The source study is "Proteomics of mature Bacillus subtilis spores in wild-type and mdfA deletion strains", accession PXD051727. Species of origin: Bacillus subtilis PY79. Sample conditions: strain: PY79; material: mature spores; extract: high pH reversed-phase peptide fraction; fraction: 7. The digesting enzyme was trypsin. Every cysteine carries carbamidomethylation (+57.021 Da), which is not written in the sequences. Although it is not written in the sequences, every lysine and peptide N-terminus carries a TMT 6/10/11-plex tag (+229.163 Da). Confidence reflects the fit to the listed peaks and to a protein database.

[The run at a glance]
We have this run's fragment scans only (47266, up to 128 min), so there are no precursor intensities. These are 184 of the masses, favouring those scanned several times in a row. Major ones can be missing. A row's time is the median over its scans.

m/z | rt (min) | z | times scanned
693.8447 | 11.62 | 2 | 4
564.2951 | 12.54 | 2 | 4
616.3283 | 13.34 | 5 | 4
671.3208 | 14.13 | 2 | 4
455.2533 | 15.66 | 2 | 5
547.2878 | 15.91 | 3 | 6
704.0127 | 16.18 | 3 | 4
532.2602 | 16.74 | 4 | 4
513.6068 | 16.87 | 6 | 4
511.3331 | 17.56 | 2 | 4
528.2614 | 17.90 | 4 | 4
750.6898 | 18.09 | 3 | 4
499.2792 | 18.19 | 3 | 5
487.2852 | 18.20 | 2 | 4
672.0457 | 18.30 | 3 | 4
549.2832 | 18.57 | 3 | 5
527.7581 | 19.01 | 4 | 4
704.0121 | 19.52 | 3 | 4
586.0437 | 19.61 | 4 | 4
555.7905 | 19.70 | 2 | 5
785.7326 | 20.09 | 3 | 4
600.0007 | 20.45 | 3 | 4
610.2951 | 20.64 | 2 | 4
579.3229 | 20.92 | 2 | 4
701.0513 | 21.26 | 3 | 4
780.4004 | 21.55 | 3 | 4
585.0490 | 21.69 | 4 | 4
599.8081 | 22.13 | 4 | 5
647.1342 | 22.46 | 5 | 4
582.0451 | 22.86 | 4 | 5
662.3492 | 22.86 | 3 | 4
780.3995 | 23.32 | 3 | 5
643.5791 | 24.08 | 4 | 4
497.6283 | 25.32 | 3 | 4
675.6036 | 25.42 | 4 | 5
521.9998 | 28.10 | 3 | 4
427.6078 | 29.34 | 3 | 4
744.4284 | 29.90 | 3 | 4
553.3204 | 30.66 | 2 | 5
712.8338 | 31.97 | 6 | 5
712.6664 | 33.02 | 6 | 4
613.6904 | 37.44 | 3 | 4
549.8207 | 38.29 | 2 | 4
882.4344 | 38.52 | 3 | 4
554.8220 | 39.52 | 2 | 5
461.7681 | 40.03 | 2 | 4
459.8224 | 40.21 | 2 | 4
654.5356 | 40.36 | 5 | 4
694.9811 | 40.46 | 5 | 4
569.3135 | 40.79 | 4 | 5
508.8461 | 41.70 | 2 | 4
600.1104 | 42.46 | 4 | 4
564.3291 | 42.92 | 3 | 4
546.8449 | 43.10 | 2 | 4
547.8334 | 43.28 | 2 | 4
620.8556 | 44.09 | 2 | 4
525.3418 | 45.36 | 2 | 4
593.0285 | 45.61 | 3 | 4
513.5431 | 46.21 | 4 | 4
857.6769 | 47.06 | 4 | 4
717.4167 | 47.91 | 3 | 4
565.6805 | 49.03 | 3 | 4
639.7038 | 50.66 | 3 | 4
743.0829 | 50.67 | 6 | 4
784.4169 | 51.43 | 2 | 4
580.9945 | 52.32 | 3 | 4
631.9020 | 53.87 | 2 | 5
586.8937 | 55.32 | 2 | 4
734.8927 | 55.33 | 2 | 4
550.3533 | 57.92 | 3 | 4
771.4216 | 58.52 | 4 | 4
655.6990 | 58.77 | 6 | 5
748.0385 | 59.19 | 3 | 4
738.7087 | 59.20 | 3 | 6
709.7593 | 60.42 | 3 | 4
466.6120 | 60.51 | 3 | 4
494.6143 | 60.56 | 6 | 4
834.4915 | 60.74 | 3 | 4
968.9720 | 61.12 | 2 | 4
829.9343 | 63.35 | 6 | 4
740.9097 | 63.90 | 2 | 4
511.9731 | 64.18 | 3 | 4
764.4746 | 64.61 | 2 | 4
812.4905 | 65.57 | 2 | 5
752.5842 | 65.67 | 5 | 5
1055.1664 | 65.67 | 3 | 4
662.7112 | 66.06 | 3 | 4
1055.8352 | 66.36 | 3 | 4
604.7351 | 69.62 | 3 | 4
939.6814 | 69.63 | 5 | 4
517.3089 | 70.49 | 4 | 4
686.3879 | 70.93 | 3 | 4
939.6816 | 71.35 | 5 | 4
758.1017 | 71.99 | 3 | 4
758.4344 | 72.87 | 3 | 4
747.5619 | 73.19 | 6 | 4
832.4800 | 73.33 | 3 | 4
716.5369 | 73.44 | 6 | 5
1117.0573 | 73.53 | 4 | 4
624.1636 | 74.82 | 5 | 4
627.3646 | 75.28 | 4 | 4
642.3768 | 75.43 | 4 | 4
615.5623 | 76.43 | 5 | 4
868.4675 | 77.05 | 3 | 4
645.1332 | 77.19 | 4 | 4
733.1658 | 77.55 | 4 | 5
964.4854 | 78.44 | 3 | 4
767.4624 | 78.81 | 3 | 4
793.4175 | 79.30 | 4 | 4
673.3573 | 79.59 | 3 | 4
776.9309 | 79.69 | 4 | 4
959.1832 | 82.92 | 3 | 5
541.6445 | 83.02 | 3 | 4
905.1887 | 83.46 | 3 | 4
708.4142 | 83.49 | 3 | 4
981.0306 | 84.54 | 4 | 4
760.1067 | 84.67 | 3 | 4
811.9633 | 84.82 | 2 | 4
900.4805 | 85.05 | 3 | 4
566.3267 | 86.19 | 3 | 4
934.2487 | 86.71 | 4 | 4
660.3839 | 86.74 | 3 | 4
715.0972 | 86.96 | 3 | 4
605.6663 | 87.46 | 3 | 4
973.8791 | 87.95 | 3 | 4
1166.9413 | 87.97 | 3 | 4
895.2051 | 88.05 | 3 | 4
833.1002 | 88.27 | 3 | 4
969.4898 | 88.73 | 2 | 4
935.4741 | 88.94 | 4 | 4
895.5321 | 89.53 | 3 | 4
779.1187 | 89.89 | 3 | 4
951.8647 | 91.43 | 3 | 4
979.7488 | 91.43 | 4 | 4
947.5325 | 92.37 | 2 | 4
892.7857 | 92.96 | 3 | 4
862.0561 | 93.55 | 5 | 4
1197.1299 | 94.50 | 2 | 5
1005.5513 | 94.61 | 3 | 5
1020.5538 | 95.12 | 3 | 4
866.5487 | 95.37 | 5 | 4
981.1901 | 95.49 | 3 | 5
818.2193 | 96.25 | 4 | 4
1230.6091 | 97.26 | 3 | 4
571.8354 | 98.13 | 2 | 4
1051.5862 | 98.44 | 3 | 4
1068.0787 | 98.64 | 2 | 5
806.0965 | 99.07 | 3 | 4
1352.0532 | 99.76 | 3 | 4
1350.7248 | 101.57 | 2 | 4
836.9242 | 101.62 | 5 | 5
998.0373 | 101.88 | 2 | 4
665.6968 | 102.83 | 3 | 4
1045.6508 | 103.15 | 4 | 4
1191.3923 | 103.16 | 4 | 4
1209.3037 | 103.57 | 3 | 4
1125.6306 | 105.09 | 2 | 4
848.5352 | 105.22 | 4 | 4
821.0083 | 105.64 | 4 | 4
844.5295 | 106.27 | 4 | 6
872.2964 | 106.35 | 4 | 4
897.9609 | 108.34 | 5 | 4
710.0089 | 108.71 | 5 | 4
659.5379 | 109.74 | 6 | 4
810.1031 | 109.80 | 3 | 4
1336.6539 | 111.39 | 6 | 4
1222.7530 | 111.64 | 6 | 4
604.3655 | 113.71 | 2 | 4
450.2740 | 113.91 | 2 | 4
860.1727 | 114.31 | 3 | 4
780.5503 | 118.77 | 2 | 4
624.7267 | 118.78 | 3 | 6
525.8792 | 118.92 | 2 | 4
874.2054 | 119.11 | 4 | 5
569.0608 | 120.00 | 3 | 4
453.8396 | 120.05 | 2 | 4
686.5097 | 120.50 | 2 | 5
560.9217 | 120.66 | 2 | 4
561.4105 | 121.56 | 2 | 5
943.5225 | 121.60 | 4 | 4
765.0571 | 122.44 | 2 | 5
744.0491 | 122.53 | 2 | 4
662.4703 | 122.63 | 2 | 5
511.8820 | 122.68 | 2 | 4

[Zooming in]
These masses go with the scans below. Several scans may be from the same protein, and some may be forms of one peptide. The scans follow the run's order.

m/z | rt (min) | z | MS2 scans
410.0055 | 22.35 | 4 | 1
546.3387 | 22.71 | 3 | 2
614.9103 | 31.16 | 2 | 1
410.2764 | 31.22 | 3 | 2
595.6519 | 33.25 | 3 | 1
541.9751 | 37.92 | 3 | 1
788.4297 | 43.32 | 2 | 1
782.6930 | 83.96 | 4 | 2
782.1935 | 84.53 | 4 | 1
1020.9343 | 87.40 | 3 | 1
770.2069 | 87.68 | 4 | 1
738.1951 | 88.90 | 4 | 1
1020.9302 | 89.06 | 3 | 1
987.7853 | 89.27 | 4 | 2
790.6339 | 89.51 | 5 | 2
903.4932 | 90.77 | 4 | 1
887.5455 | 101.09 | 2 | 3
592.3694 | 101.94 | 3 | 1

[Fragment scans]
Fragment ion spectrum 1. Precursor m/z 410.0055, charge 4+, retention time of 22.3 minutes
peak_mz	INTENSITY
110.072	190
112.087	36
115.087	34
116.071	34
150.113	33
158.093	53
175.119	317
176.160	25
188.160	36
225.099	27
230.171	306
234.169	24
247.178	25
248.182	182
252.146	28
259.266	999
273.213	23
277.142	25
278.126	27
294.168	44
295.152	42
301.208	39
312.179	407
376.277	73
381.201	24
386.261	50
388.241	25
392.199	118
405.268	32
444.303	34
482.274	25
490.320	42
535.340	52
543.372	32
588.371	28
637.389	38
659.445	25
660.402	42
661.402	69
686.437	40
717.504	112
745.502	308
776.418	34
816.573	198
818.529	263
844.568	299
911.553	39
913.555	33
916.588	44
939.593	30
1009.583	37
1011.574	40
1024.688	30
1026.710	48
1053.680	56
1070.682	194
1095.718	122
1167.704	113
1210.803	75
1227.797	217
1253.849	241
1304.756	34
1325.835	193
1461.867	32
Peptide matches:
1) ASKVPLRDHR: 99%
From: NAD-dependent malic enzyme 3 (malS, O34389)
Peak identities: 110.07 is imm(H), 112.09 is imm(R-NH3), 158.09 is y1-NH3, 175.12 is y1, 230.17 is intact tag, 273.21 is a1, 294.17 is y2-H2O, 295.15 is y2-NH3, 301.21 is b1, 312.18 is y2, 388.24 is b2, 482.27 is int(PLRD), 717.50 is a3, 745.50 is b3, 776.42 is y6-NH3, 816.57 is a4, 844.57 is b4, 1210.80 is b7, 1325.84 is b8

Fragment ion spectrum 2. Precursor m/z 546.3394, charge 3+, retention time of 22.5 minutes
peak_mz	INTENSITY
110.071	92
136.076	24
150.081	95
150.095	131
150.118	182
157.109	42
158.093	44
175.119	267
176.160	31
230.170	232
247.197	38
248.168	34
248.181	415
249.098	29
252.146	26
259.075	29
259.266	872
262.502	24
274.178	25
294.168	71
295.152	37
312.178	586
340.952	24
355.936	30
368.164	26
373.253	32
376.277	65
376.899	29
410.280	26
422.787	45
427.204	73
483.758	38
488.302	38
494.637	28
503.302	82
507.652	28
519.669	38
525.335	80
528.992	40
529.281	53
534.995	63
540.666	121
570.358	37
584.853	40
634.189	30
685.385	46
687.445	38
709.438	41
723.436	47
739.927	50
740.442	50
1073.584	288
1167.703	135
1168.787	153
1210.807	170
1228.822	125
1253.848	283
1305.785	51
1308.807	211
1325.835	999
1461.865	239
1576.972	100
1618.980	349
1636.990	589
The same neutral mass as scan 1, at another charge and at about the same time. Shared peaks include that scan's b7, b8, y1 and y2.
Peptide matches:
1) ASKVPLRDHR: 98%
From: NAD-dependent malic enzyme 3 (malS, O34389)
Peak identities: 110.07 is imm(H), 157.11 is y1-H2O, 158.09 is y1-NH3, 175.12 is y1, 230.17 is intact tag, 294.17 is y2-H2O, 295.15 is y2-NH3, 312.18 is y2, 373.25 is b3++, 422.79 is b4++, 427.20 is y3, 540.67 is parent-NH3+++, 723.44 is b9-NH3++, 1210.81 is b7, 1308.81 is b8-NH3, 1325.84 is b8

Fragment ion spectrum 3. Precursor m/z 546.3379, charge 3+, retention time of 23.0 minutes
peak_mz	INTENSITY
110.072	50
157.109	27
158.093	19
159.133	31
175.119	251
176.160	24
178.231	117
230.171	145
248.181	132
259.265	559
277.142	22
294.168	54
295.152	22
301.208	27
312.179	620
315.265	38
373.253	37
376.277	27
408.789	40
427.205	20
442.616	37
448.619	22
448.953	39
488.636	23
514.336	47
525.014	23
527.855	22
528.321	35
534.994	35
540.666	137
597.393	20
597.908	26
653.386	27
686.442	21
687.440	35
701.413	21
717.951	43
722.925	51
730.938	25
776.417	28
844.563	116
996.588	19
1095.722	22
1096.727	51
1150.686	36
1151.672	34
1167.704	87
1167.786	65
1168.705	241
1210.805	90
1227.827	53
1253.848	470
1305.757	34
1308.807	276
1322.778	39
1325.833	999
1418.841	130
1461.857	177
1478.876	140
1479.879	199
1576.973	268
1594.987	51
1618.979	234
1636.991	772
The same neutral mass as scan 1, in a different charge state. Recurring here: that scan's b1, b4, b7, b8, y1 and y2.
Peptide matches:
1) ASKVPLRDHR: 99%
From: NAD-dependent malic enzyme 3 (malS, O34389)
Peak identities: 110.07 is imm(H), 157.11 is y1-H2O, 158.09 is y1-NH3, 175.12 is y1, 230.17 is intact tag, 294.17 is y2-H2O, 295.15 is y2-NH3, 301.21 is b1, 312.18 is y2, 373.25 is b3++, 427.21 is y3, 527.86 is b6++, 540.67 is parent-NH3+++, 597.39 is b7-NH3++, 776.42 is y6-NH3, 844.56 is b4, 1210.81 is b7, 1308.81 is b8-NH3, 1325.83 is b8

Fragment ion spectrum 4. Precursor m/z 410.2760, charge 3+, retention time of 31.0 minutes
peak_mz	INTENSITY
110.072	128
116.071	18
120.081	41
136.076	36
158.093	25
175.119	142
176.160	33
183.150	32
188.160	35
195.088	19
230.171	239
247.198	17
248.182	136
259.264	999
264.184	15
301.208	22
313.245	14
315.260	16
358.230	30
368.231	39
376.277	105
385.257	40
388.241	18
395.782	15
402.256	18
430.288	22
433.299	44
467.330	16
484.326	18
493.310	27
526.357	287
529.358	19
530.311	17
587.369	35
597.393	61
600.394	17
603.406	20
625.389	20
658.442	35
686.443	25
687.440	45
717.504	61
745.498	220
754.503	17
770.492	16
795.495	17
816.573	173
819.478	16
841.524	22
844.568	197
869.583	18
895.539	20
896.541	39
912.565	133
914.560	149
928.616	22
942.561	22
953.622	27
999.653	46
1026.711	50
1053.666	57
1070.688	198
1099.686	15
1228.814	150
Compared with scan 3, this peptide measures about 408.19 Da lighter. The peaks in common include that scan's b1, b4 and y1.
Peptide matches:
1) ASKVPLR: 95%
From: NAD-dependent malic enzyme 3 (malS, O34389)
Peak identities: 158.09 is y1-NH3, 175.12 is y1, 230.17 is intact tag, 301.21 is b1, 368.23 is y3-NH3, 385.26 is y3, 388.24 is b2, 484.33 is y4, 717.50 is a3, 745.50 is b3, 816.57 is a4, 844.57 is b4, 928.62 is y6, 1228.81 is parent

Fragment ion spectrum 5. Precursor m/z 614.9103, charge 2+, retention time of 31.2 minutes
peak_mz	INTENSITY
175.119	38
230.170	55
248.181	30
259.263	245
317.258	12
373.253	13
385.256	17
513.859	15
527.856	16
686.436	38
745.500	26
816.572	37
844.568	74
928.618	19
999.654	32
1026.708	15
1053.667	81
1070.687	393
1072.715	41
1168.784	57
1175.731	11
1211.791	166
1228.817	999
The same neutral mass as scan 4, in a different charge state and at about the same time. Shared peaks include that scan's b3, b4, y1, y3 and y6.
Peptide matches:
1) ASKVPLR: 90%
From: NAD-dependent malic enzyme 3 (malS, O34389)
Peak identities: 175.12 is y1, 230.17 is intact tag, 385.26 is y3, 527.86 is b6++, 745.50 is b3, 816.57 is a4, 844.57 is b4, 928.62 is y6, 1228.82 is parent

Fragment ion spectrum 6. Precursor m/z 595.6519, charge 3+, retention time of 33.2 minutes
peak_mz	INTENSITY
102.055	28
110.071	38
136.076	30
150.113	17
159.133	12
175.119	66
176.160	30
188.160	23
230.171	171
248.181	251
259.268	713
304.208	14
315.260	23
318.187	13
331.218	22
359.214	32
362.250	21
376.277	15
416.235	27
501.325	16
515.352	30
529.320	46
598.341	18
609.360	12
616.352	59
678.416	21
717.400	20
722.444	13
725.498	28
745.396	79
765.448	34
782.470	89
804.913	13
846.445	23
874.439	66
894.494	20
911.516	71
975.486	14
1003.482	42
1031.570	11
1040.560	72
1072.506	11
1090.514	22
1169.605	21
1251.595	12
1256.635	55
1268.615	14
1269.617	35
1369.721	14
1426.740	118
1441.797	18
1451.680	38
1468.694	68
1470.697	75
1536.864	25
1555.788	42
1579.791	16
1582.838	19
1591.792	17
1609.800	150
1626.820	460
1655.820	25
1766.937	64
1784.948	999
Peptide matches:
1) EGLSEEESYKR: 99%
From: NAD-dependent malic enzyme 3 (malS, O34389)
Peak identities: 102.06 is imm(E), 136.08 is imm(Y), 175.12 is y1, 230.17 is intact tag, 331.22 is a1, 359.21 is b1, 416.24 is b2, 501.33 is a3, 515.35 is y2-NH3, 529.32 is b3, 598.34 is b4-H2O, 616.35 is b4, 678.42 is y3-NH3, 717.40 is a5, 745.40 is b5, 765.45 is y4-NH3, 782.47 is y4, 846.45 is a6, 874.44 is b6, 894.49 is y5-NH3, 911.52 is y5, 975.49 is a7, 1003.48 is b7, 1040.56 is y6, 1072.51 is b8-H2O, 1090.51 is b8, 1169.61 is y7, 1256.64 is y8, 1369.72 is y9, 1426.74 is y10, 1784.95 is parent

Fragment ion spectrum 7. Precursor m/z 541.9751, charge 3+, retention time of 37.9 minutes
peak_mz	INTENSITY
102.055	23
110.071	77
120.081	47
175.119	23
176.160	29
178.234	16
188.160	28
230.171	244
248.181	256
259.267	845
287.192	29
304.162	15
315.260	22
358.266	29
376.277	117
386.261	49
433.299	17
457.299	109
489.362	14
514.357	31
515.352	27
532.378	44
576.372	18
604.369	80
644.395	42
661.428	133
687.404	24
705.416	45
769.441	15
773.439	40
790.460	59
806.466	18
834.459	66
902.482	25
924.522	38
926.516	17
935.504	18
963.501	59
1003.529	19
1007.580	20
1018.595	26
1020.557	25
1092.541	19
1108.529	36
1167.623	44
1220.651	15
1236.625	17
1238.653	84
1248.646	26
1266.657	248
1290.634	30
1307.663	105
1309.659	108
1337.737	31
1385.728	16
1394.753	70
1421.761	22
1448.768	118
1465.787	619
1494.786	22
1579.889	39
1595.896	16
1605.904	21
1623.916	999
Peptide matches:
1) GVAFTEEERK: 99%
From: NAD-dependent malic enzyme 3 (malS, O34389)
Peak identities: 102.06 is imm(E), 120.08 is imm(F), 230.17 is intact tag, 287.19 is b1, 358.27 is a2, 376.28 is y1, 386.26 is b2, 457.30 is b3, 515.35 is y2-NH3, 532.38 is y2, 576.37 is a4, 604.37 is b4, 644.40 is y3-NH3, 661.43 is y3, 687.40 is b5-H2O, 705.42 is b5, 773.44 is y4-NH3, 790.46 is y4, 806.47 is a6, 834.46 is b6, 902.48 is y5-NH3, 935.50 is a7, 963.50 is b7, 1003.53 is y6-NH3, 1020.56 is y6, 1092.54 is b8, 1167.62 is y7, 1220.65 is y8-H2O, 1238.65 is y8, 1248.65 is b9, 1337.74 is y9, 1623.92 is parent

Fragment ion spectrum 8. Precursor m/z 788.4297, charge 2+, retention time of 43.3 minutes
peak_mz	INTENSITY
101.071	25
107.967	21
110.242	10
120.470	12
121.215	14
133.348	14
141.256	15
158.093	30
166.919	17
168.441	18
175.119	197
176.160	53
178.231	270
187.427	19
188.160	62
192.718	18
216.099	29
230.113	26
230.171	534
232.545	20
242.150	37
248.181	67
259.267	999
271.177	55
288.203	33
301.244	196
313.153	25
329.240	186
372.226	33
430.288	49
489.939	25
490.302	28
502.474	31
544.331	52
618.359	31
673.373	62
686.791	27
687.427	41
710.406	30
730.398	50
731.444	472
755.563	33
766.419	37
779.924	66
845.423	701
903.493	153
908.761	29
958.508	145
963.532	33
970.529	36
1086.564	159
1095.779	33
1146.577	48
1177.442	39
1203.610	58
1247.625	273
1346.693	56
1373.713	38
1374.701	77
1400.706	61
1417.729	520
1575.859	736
Peptide matches:
1) VTNEGDIQTTLR: 99%
From: NAD-dependent malic enzyme 3 (malS, O34389)
Peak identities: 101.07 is imm(Q), 158.09 is y1-NH3, 175.12 is y1, 216.10 is int(TN), 230.11 is int(QT), 230.17 is intact tag, 242.15 is int(IQ), 271.18 is y2-NH3, 288.20 is y2, 301.24 is a1, 329.24 is b1, 372.23 is y3-NH3, 430.29 is b2, 490.30 is y4, 544.33 is b3, 618.36 is y5, 673.37 is b4, 730.40 is b5, 731.44 is y6, 779.92 is parent-NH3++, 845.42 is b6, 903.49 is y8, 958.51 is b7, 1086.56 is b8, 1146.58 is y10, 1247.63 is y11, 1575.86 is parent

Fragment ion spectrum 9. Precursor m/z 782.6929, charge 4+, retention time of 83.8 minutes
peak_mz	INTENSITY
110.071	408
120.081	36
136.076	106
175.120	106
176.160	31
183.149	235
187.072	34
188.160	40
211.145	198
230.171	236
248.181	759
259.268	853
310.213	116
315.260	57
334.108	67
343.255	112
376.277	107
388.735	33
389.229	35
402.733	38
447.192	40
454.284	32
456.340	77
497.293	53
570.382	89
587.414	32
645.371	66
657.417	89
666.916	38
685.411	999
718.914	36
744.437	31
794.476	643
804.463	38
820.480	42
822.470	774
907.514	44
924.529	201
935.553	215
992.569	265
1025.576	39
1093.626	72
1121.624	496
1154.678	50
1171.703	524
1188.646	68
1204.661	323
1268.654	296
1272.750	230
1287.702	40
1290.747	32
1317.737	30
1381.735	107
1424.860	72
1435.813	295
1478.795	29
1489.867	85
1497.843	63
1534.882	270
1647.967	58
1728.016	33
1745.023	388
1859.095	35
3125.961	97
Peptide matches:
1) LLNDHLGEM(+15.99)LPIVYTPTVGTAIKR via the M+2 peak: 90%
From: a variant or close relative of NAD-dependent malic enzyme 3 (malS, O34389)
Peak identities: 110.07 is imm(H), 136.08 is imm(Y), 175.12 is y1, 183.15 is int(LP-CO), 187.07 is int(GE), 211.15 is int(LP), 230.17 is intact tag, 310.21 is int(PIV), 315.26 is a1, 334.11 is int(GEM(+15.99)), 343.26 is b1, 402.73 is b5-H2O++, 447.19 is int(LGEM(+15.99)), 456.34 is b2, 570.38 is b3, 657.42 is a4, 685.41 is b4, 794.48 is a5, 804.46 is b5-H2O, 822.47 is b5, 935.55 is b6, 992.57 is b7, 1093.63 is a8, 1121.62 is b8, 1204.66 is b9-CH4SO, 1268.65 is b9, 1317.74 is b10-CH4SO, 1381.74 is b10, 1478.80 is b11, 1728.02 is y14-NH3

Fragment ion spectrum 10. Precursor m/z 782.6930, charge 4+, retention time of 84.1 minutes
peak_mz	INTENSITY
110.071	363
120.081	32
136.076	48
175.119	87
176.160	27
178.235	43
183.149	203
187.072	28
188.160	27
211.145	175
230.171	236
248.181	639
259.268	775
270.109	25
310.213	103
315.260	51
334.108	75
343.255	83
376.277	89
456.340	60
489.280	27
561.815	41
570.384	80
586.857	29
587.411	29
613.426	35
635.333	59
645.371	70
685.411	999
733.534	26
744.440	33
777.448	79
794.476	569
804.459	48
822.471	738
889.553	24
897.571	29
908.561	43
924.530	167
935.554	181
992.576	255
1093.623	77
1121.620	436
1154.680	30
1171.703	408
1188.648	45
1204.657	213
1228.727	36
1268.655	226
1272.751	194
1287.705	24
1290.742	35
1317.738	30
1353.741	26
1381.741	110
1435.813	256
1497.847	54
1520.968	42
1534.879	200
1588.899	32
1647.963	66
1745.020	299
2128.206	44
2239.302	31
Peptide matches:
1) LLNDHLGEM(+15.99)LPIVYTPTVGTAIKR via the M+2 peak: 90%
From: a variant or close relative of NAD-dependent malic enzyme 3 (malS, O34389)
Peak identities: 110.07 is imm(H), 136.08 is imm(Y), 175.12 is y1, 183.15 is int(LP-CO), 187.07 is int(GE), 211.15 is int(LP), 230.17 is intact tag, 310.21 is int(PIV), 315.26 is a1, 334.11 is int(GEM(+15.99)), 343.26 is b1, 456.34 is b2, 570.38 is b3, 685.41 is b4, 794.48 is a5, 804.46 is b5-H2O, 822.47 is b5, 935.55 is b6, 992.58 is b7, 1093.62 is a8, 1121.62 is b8, 1204.66 is b9-CH4SO, 1268.66 is b9, 1317.74 is b10-CH4SO, 1353.74 is a10, 1381.74 is b10

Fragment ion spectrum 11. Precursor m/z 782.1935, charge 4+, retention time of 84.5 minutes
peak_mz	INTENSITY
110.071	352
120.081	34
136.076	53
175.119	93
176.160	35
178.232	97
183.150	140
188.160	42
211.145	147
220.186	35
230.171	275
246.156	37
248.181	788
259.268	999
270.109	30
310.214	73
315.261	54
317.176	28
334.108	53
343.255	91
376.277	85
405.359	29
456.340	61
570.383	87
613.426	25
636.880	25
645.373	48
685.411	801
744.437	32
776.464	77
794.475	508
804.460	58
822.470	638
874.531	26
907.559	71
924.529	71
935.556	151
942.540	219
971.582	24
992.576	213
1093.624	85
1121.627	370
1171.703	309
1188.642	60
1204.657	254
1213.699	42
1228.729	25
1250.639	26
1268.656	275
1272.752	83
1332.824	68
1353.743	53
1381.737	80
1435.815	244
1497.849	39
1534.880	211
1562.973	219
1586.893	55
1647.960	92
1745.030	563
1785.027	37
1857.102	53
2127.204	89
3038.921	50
Peptide matches:
1) LLNDHLGEM(+15.99)LPIVYTPTVGTAIKR: 90%
From: a variant or close relative of NAD-dependent malic enzyme 3 (malS, O34389)
Peak identities: 110.07 is imm(H), 136.08 is imm(Y), 175.12 is y1, 230.17 is intact tag, 310.21 is int(PIV), 315.26 is a1, 334.11 is int(GEM(+15.99)), 343.26 is b1, 456.34 is b2, 570.38 is b3, 685.41 is b4, 794.48 is a5, 804.46 is b5-H2O, 822.47 is b5, 907.56 is a6, 935.56 is b6, 992.58 is b7, 1093.62 is a8, 1121.63 is b8, 1204.66 is b9-CH4SO, 1250.64 is b9-H2O, 1268.66 is b9, 1353.74 is a10, 1381.74 is b10

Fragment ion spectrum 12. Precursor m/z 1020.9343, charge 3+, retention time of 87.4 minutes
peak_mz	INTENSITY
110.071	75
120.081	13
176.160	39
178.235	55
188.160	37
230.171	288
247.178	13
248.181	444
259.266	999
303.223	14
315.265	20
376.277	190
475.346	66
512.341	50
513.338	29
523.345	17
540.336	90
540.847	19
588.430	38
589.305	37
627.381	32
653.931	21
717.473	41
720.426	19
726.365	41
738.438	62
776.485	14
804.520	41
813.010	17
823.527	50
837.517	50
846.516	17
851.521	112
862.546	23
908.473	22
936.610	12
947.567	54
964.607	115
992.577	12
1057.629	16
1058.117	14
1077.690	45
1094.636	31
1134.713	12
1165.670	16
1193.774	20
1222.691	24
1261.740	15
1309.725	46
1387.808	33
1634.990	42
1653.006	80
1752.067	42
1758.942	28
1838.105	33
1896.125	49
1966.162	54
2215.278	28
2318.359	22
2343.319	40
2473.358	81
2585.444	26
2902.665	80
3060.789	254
Peptide matches:
1) Q(-17.03)AKPTILIGTSTVSGAFTEEIVK: 70%
From: NAD-dependent malic enzyme 3 (malS, O34389), if the peptide is right
Peak identities: 120.08 is imm(F), 230.17 is intact tag, 376.28 is y1, 475.35 is y2, 540.85 is b6++, 588.43 is y3, 653.93 is b8++, 717.47 is y4, 776.49 is b11++, 846.52 is y5, 947.57 is y6, 1057.63 is b17++, 1094.64 is y7, 1165.67 is y8, 1193.77 is b7, 1222.69 is y9, 1309.73 is y10, 1634.99 is b12-H2O, 1653.01 is b12, 1752.07 is b13, 1896.13 is b15, 2215.28 is b18, 2473.36 is b20, 3060.79 is parent

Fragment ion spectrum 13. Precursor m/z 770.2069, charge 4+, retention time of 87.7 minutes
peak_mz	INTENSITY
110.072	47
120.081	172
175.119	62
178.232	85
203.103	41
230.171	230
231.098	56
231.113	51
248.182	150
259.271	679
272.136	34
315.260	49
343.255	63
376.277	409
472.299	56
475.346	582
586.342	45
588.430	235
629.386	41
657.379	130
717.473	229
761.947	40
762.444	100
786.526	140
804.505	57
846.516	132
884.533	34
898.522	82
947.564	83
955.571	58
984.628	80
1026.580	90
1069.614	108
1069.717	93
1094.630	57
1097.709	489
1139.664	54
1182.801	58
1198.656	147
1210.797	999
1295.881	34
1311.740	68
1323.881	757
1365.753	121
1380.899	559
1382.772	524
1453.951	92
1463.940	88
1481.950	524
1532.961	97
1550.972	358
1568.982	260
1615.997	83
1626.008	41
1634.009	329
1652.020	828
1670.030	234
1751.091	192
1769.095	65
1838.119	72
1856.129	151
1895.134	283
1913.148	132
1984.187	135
Peptide matches:
1) QAKPTILIGTSTVSGAFTEEIVK: 99%
From: NAD-dependent malic enzyme 3 (malS, O34389)
Peak identities: 120.08 is imm(F), 203.10 is int(TE-CO), 230.17 is intact tag, 231.10 is int(TE), 376.28 is y1, 475.35 is y2, 588.43 is y3, 717.47 is y4, 786.53 is b3, 846.52 is y5, 947.56 is y6, 984.63 is b5, 1069.72 is a6, 1094.63 is y7, 1097.71 is b6, 1182.80 is a7, 1210.80 is b7, 1295.88 is a8, 1323.88 is b8, 1380.90 is b9, 1453.95 is a10, 1463.94 is b10-H2O, 1481.95 is b10, 1550.97 is b11-H2O, 1568.98 is b11, 1652.02 is b12-H2O, 1670.03 is b12, 1751.09 is b13-H2O, 1769.10 is b13, 1838.12 is b14-H2O, 1856.13 is b14, 1895.13 is b15-H2O, 1913.15 is b15, 1984.19 is b16
Probably mixed in: LENAIQQLINR, charge 2, m/z 770.95; its peaks: 175.12 is y1, 472.30 is b2, 586.34 is b3, 657.38 is b4, 884.53 is y7, 898.52 is b6, 955.57 is y8, 1026.58 is b7, 1069.61 is y9, 1139.66 is b8, 1198.66 is y10

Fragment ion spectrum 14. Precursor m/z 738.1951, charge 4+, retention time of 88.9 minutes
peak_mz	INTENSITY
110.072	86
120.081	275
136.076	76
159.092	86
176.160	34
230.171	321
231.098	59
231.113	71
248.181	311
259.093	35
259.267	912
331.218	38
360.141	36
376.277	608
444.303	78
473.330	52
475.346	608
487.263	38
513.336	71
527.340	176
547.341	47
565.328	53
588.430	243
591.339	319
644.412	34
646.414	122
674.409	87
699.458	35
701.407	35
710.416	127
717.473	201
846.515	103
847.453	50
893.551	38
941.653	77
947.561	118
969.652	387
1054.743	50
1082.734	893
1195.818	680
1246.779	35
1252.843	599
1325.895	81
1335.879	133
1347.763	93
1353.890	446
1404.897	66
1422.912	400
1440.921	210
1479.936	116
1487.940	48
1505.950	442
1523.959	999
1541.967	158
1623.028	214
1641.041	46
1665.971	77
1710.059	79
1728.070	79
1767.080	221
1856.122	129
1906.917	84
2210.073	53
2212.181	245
Compared with scan 13, the neutral mass is about 128.05 Da lighter. Shared peaks include that scan's y1, y2, y3, y4, y5 and y6. Shifted by that mass: scan 13's b6 to 969.65 (b5 here), b7 to 1082.73 (b6 here), b8 to 1195.82 (b7 here), b9 to 1252.84 (b8 here), b10 to 1353.89 (b9 here).
Peptide matches:
1) AKPTILIGTSTVSGAFTEEIVK: 99%
From: NAD-dependent malic enzyme 3 (malS, O34389)
Peak identities: 120.08 is imm(F), 230.17 is intact tag, 231.10 is int(TE), 259.09 is int(EE), 360.14 is int(TEE), 376.28 is y1, 475.35 is y2, 588.43 is y3, 699.46 is y4-H2O, 717.47 is y4, 846.52 is y5, 941.65 is a5, 947.56 is y6, 969.65 is b5, 1054.74 is a6, 1082.73 is b6, 1195.82 is b7, 1252.84 is b8, 1325.90 is a9, 1335.88 is b9-H2O, 1353.89 is b9, 1422.91 is b10-H2O, 1440.92 is b10, 1523.96 is b11-H2O, 1541.97 is b11, 1623.03 is b12-H2O, 1641.04 is b12, 1710.06 is b13-H2O, 1728.07 is b13, 1767.08 is b14-H2O, 1856.12 is b15

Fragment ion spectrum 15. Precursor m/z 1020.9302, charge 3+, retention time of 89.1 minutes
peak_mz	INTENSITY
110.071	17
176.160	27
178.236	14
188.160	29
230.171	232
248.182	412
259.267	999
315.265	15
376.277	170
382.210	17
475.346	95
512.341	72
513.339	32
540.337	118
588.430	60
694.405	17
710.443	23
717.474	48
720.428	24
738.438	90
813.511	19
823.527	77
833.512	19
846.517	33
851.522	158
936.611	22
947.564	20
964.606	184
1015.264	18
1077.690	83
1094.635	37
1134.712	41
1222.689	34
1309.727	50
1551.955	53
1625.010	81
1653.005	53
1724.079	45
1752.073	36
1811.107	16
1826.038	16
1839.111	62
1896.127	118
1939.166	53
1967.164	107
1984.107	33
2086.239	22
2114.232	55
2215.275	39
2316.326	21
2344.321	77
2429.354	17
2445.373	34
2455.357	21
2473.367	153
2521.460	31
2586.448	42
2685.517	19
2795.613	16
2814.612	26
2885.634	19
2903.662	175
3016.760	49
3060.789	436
Against scan 13, the neutral mass is about 17.03 Da lighter. Shared peaks include scan 13's y1, y2, y3, y4, y5, y6 and y7. Moved by the same mass: that scan's b11 to 1551.96, b12 to 1653.01, b13 to 1752.07, b14 to 1839.11, b15 to 1896.13.
Peptide matches:
1) Q(-17.03)AKPTILIGTSTVSGAFTEEIVK: 60%
From: NAD-dependent malic enzyme 3 (malS, O34389), if the peptide is right
Peak identities: 230.17 is intact tag, 376.28 is y1, 475.35 is y2, 588.43 is y3, 717.47 is y4, 846.52 is y5, 947.56 is y6, 1015.26 is parent-NH3+++, 1094.64 is y7, 1222.69 is y9, 1309.73 is y10, 1551.96 is b11, 1625.01 is a12, 1653.01 is b12, 1724.08 is a13, 1752.07 is b13, 1811.11 is a14, 1839.11 is b14, 1896.13 is b15, 1939.17 is a16, 1967.16 is b16, 2086.24 is a17, 2114.23 is b17, 2215.28 is b18, 2316.33 is a19, 2344.32 is b19, 2445.37 is a20, 2455.36 is b20-H2O, 2473.37 is b20, 2586.45 is b21, 2685.52 is b22, 3060.79 is parent

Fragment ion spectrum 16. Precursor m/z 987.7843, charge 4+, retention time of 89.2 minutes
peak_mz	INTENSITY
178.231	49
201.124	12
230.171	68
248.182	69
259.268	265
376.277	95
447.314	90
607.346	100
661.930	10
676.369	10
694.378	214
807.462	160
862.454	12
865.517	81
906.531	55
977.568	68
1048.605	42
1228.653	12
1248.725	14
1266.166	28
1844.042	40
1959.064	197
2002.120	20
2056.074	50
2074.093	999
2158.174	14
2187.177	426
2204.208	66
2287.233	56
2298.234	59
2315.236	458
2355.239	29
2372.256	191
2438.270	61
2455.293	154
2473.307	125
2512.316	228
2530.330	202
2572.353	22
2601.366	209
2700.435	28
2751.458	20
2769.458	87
Peptide matches:
1) YKDKVCTFNDDIQGTGAVSLAAVLSCAK: 90%
From: NAD-dependent malic enzyme 3 (malS, O34389)
Peak identities: 201.12 is int(SL), 230.17 is intact tag, 376.28 is y1, 447.31 is y2, 607.35 is y3, 676.37 is y4-H2O, 694.38 is y4, 807.46 is y5, 865.52 is b3, 906.53 is y6, 977.57 is y7, 1048.61 is y8, 1228.65 is b15-NH3++, 1248.73 is y10, 1844.04 is b9, 1959.06 is b10, 2056.07 is b11-H2O, 2074.09 is b11, 2187.18 is b12, 2287.23 is a13, 2315.24 is b13, 2355.24 is b14-NH3, 2372.26 is b14, 2455.29 is b15-H2O, 2473.31 is b15, 2512.32 is b16-H2O, 2530.33 is b16, 2601.37 is b17, 2700.44 is b18, 2769.46 is b19-H2O

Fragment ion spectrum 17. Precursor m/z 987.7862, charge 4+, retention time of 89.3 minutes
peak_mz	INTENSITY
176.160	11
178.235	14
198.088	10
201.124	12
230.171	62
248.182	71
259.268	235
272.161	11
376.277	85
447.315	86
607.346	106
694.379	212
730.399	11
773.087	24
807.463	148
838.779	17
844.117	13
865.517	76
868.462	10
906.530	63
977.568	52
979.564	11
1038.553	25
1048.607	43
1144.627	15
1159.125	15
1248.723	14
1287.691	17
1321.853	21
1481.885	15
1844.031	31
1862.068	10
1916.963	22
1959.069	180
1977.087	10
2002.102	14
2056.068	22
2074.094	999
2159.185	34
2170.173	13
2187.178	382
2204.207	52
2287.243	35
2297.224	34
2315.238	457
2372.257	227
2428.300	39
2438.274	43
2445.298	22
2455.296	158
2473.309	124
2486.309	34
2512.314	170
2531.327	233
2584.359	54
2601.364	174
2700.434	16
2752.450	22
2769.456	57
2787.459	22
The same precursor as scan 16 and at about the same time. Recurring here: scan 16's y2, y3, y4, y5, y6, y7, y8 and y10.
Peptide matches:
1) YKDKVCTFNDDIQGTGAVSLAAVLSCAK: 99%
From: NAD-dependent malic enzyme 3 (malS, O34389)
Peak identities: 201.12 is int(SL), 230.17 is intact tag, 272.16 is int(SLA), 376.28 is y1, 447.32 is y2, 607.35 is y3, 694.38 is y4, 807.46 is y5, 844.12 is b16+++, 865.52 is b3, 906.53 is y6, 977.57 is y7, 1048.61 is y8, 1248.72 is y10, 1321.85 is b5, 1481.89 is b6, 1844.03 is b9, 1959.07 is b10, 2056.07 is b11-H2O, 2074.09 is b11, 2159.19 is a12, 2187.18 is b12, 2287.24 is a13, 2297.22 is b13-H2O, 2315.24 is b13, 2372.26 is b14, 2445.30 is a15, 2455.30 is b15-H2O, 2473.31 is b15, 2512.31 is b16-H2O, 2584.36 is b17-NH3, 2601.36 is b17, 2700.43 is b18, 2769.46 is b19-H2O, 2787.46 is b19

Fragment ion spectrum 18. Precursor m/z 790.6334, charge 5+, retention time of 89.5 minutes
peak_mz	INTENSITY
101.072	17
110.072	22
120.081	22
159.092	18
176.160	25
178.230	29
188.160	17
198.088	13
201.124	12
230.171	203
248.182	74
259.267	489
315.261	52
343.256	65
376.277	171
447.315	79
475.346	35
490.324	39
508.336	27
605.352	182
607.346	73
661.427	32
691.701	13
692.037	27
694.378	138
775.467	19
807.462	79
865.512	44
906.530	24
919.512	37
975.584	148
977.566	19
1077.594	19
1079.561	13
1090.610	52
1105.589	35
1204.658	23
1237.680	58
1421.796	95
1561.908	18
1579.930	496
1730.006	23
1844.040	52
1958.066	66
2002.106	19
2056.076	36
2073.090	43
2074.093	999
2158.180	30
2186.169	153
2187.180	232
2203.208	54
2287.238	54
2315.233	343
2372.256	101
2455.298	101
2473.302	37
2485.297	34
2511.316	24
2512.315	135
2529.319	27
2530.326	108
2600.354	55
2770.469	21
Peptide matches:
1) YKDKVCTFNDDIQGTGAVSLAAVLSCAK via the M+1 peak: 99%
From: NAD-dependent malic enzyme 3 (malS, O34389)
Peak identities: 101.07 is imm(Q), 120.08 is imm(F), 201.12 is int(SL), 230.17 is intact tag, 376.28 is y1, 447.32 is y2, 607.35 is y3, 661.43 is b5++, 692.04 is b11+++, 694.38 is y4, 807.46 is y5, 906.53 is y6, 977.57 is y7, 1730.01 is b8, 1844.04 is b9, 2056.08 is b11-H2O, 2074.09 is b11, 2187.18 is b12, 2287.24 is a13, 2315.23 is b13, 2372.26 is b14, 2455.30 is b15-H2O, 2473.30 is b15, 2512.32 is b16-H2O, 2530.33 is b16

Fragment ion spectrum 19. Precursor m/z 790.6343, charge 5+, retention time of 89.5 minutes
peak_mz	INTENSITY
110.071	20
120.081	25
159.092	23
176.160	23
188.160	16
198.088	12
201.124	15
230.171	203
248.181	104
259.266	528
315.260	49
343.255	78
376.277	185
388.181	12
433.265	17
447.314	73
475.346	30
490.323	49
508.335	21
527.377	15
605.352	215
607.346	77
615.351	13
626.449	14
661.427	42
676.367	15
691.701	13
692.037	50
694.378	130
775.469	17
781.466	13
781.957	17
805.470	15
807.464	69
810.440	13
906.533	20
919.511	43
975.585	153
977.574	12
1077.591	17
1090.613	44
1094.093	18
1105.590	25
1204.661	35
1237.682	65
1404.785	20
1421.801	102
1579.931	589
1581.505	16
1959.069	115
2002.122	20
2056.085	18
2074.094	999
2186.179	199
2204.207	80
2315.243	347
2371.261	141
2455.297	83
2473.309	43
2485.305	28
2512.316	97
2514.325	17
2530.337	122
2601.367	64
Peptide matches:
1) YKDKVCTFNDDIQGTGAVSLAAVLSCAK via the M+1 peak: 99%
From: NAD-dependent malic enzyme 3 (malS, O34389)
Peak identities: 120.08 is imm(F), 201.12 is int(SL), 230.17 is intact tag, 376.28 is y1, 433.27 is b3++, 447.31 is y2, 607.35 is y3, 615.35 is b9+++, 661.43 is b5++, 676.37 is y4-H2O, 692.04 is b11+++, 694.38 is y4, 807.46 is y5, 906.53 is y6, 977.57 is y7, 1094.09 is b12++, 1959.07 is b10, 2056.09 is b11-H2O, 2074.09 is b11, 2315.24 is b13, 2455.30 is b15-H2O, 2473.31 is b15, 2512.32 is b16-H2O, 2530.34 is b16, 2601.37 is b17

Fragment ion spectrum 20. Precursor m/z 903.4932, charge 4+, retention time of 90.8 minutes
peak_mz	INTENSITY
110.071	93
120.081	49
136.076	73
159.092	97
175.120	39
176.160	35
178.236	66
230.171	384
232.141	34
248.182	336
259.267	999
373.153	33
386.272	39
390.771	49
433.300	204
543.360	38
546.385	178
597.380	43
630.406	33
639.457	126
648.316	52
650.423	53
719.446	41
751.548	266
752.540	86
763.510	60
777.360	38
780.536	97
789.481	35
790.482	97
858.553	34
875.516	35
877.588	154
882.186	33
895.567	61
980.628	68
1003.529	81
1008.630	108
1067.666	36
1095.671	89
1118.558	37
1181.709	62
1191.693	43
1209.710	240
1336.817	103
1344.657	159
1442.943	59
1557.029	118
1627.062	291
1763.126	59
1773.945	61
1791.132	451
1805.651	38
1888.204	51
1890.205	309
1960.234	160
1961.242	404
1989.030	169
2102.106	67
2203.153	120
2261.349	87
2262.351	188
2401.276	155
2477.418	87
Peptide matches:
1) RPAILPMSNPTTLSEAKPEDLIEWTEGR via the M+1 peak: 99%
From: NAD-dependent malic enzyme 3 (malS, O34389)
Peak identities: 159.09 is imm(W), 175.12 is y1, 230.17 is intact tag, 232.14 is y2, 386.27 is b1, 390.77 is b5++, 648.32 is y5, 650.42 is b4-NH3, 752.54 is a5, 763.51 is b5-NH3, 777.36 is y6, 780.54 is b5, 877.59 is b6, 1003.53 is y8, 1008.63 is b7, 1067.67 is a8, 1095.67 is b8, 1118.56 is y9, 1181.71 is a9, 1191.69 is b9-H2O, 1209.71 is b9, 1344.66 is y11, 1989.03 is y15, 2102.11 is y16, 2203.15 is y17, 2401.28 is y19

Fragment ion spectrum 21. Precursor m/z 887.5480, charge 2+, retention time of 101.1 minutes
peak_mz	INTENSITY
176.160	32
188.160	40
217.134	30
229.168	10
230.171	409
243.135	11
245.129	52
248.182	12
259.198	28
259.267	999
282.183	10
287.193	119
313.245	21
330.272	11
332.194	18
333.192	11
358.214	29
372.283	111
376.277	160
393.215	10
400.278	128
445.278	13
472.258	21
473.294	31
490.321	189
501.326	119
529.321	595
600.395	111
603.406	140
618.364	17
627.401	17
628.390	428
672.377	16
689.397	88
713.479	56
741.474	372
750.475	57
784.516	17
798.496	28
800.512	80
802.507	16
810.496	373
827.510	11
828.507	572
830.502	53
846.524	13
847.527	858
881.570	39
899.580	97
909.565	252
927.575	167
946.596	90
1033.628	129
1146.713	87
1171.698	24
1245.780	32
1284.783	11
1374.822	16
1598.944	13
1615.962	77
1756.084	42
Peptide matches:
1) GLEVLSVPFLNK: 99%
From: NAD-dependent malic enzyme 3 (malS, O34389)
Peak identities: 217.13 is int(PF-CO), 230.17 is intact tag, 243.14 is int(LE), 245.13 is int(PF), 259.20 is a1, 287.19 is b1, 358.21 is int(PFL), 372.28 is a2, 376.28 is y1, 400.28 is b2, 472.26 is int(PFLN), 473.29 is y2-NH3, 490.32 is y2, 501.33 is a3, 529.32 is b3, 600.40 is a4, 603.41 is y3, 628.39 is b4, 713.48 is a5, 741.47 is b5, 750.48 is y4, 800.51 is a6, 810.50 is b6-H2O, 828.51 is b6, 830.50 is y5-NH3, 847.53 is y5, 899.58 is a7, 909.57 is b7-H2O, 927.58 is b7, 946.60 is y6, 1033.63 is y7, 1146.71 is y8, 1171.70 is b9, 1245.78 is y9, 1284.78 is b10, 1374.82 is y10

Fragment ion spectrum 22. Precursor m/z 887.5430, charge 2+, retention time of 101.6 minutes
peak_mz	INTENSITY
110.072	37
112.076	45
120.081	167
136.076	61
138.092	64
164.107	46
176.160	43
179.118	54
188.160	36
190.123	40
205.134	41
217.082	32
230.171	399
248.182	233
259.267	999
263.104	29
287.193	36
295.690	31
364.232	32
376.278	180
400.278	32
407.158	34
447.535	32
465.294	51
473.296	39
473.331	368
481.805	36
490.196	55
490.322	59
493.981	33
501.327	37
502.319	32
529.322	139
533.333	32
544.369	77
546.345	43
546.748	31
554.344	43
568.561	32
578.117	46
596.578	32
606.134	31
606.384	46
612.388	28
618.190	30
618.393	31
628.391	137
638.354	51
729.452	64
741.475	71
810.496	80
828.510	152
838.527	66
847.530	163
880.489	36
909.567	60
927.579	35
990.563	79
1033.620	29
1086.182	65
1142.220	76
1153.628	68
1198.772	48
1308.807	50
The same precursor as scan 21. The peaks in common include that scan's b3, b4, b5, b6, b7, y1, y2 and y5.
Peptide matches:
1) GLEVLSVPFLNK: 99%
From: NAD-dependent malic enzyme 3 (malS, O34389)
Peak identities: 120.08 is imm(F), 230.17 is intact tag, 287.19 is b1, 376.28 is y1, 400.28 is b2, 465.29 is y6-NH3++, 473.30 is y2-NH3, 490.32 is y2, 501.33 is a3, 529.32 is b3, 628.39 is b4, 741.48 is b5, 810.50 is b6-H2O, 828.51 is b6, 847.53 is y5, 909.57 is b7-H2O, 927.58 is b7

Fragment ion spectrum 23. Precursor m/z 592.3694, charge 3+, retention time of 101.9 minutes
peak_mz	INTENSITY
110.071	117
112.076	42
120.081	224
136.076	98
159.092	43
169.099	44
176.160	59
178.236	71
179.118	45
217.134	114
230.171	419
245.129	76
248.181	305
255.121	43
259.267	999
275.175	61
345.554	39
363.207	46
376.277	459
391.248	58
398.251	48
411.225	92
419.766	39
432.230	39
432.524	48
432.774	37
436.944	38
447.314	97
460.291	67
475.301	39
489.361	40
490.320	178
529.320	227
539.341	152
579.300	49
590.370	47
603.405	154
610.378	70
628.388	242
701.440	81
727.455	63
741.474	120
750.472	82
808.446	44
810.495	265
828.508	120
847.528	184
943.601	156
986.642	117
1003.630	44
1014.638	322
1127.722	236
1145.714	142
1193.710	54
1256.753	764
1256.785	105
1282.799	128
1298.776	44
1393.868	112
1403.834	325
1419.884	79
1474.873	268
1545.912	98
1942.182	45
Peptide matches:
1) GLEVLSVPFLNK via the M+1 peak: 99%
From: NAD-dependent malic enzyme 3 (malS, O34389)
Peak identities: 120.08 is imm(F), 230.17 is intact tag, 376.28 is y1, 490.32 is y2, 529.32 is b3, 603.41 is y3, 610.38 is b4-H2O, 628.39 is b4, 741.47 is b5, 750.47 is y4, 810.50 is b6-H2O, 828.51 is b6, 847.53 is y5

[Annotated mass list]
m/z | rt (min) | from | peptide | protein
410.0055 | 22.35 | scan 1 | ASKVPLRDHR | malS
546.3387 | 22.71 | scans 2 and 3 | ASKVPLRDHR | malS
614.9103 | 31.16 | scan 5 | ASKVPLR | malS
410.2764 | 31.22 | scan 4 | ASKVPLR | malS
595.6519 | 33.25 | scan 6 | EGLSEEESYKR | malS
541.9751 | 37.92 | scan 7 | GVAFTEEERK | malS
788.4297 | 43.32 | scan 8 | VTNEGDIQTTLR | malS
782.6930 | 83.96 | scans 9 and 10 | LLNDHLGEM(+15.99)LPIVYTPTVGTAIKR via the M+2 peak | a variant or close relative of malS
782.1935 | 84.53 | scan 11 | LLNDHLGEM(+15.99)LPIVYTPTVGTAIKR | a variant or close relative of malS
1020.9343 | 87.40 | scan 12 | Q(-17.03)AKPTILIGTSTVSGAFTEEIVK (uncertain) | malS, if the peptide is right
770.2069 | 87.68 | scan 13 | QAKPTILIGTSTVSGAFTEEIVK | malS
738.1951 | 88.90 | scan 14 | AKPTILIGTSTVSGAFTEEIVK | malS
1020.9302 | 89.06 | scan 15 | Q(-17.03)AKPTILIGTSTVSGAFTEEIVK (uncertain) | malS, if the peptide is right
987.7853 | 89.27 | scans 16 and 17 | YKDKVCTFNDDIQGTGAVSLAAVLSCAK | malS
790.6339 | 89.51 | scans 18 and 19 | YKDKVCTFNDDIQGTGAVSLAAVLSCAK via the M+1 peak | malS
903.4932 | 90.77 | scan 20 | RPAILPMSNPTTLSEAKPEDLIEWTEGR via the M+1 peak | malS
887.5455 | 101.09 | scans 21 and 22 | GLEVLSVPFLNK | malS
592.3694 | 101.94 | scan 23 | GLEVLSVPFLNK via the M+1 peak | malS

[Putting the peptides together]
- Scans 1, 2, 3, 4, 5, 6, 7, 8, 9, 10, 11, 13, 14, 16, 17, 18, 19, 20, 21, 22 and 23: 11 peptides of NAD-dependent malic enzyme 3 (malS, O34389) or of its close relatives. Scans 12 and 15 may belong here too.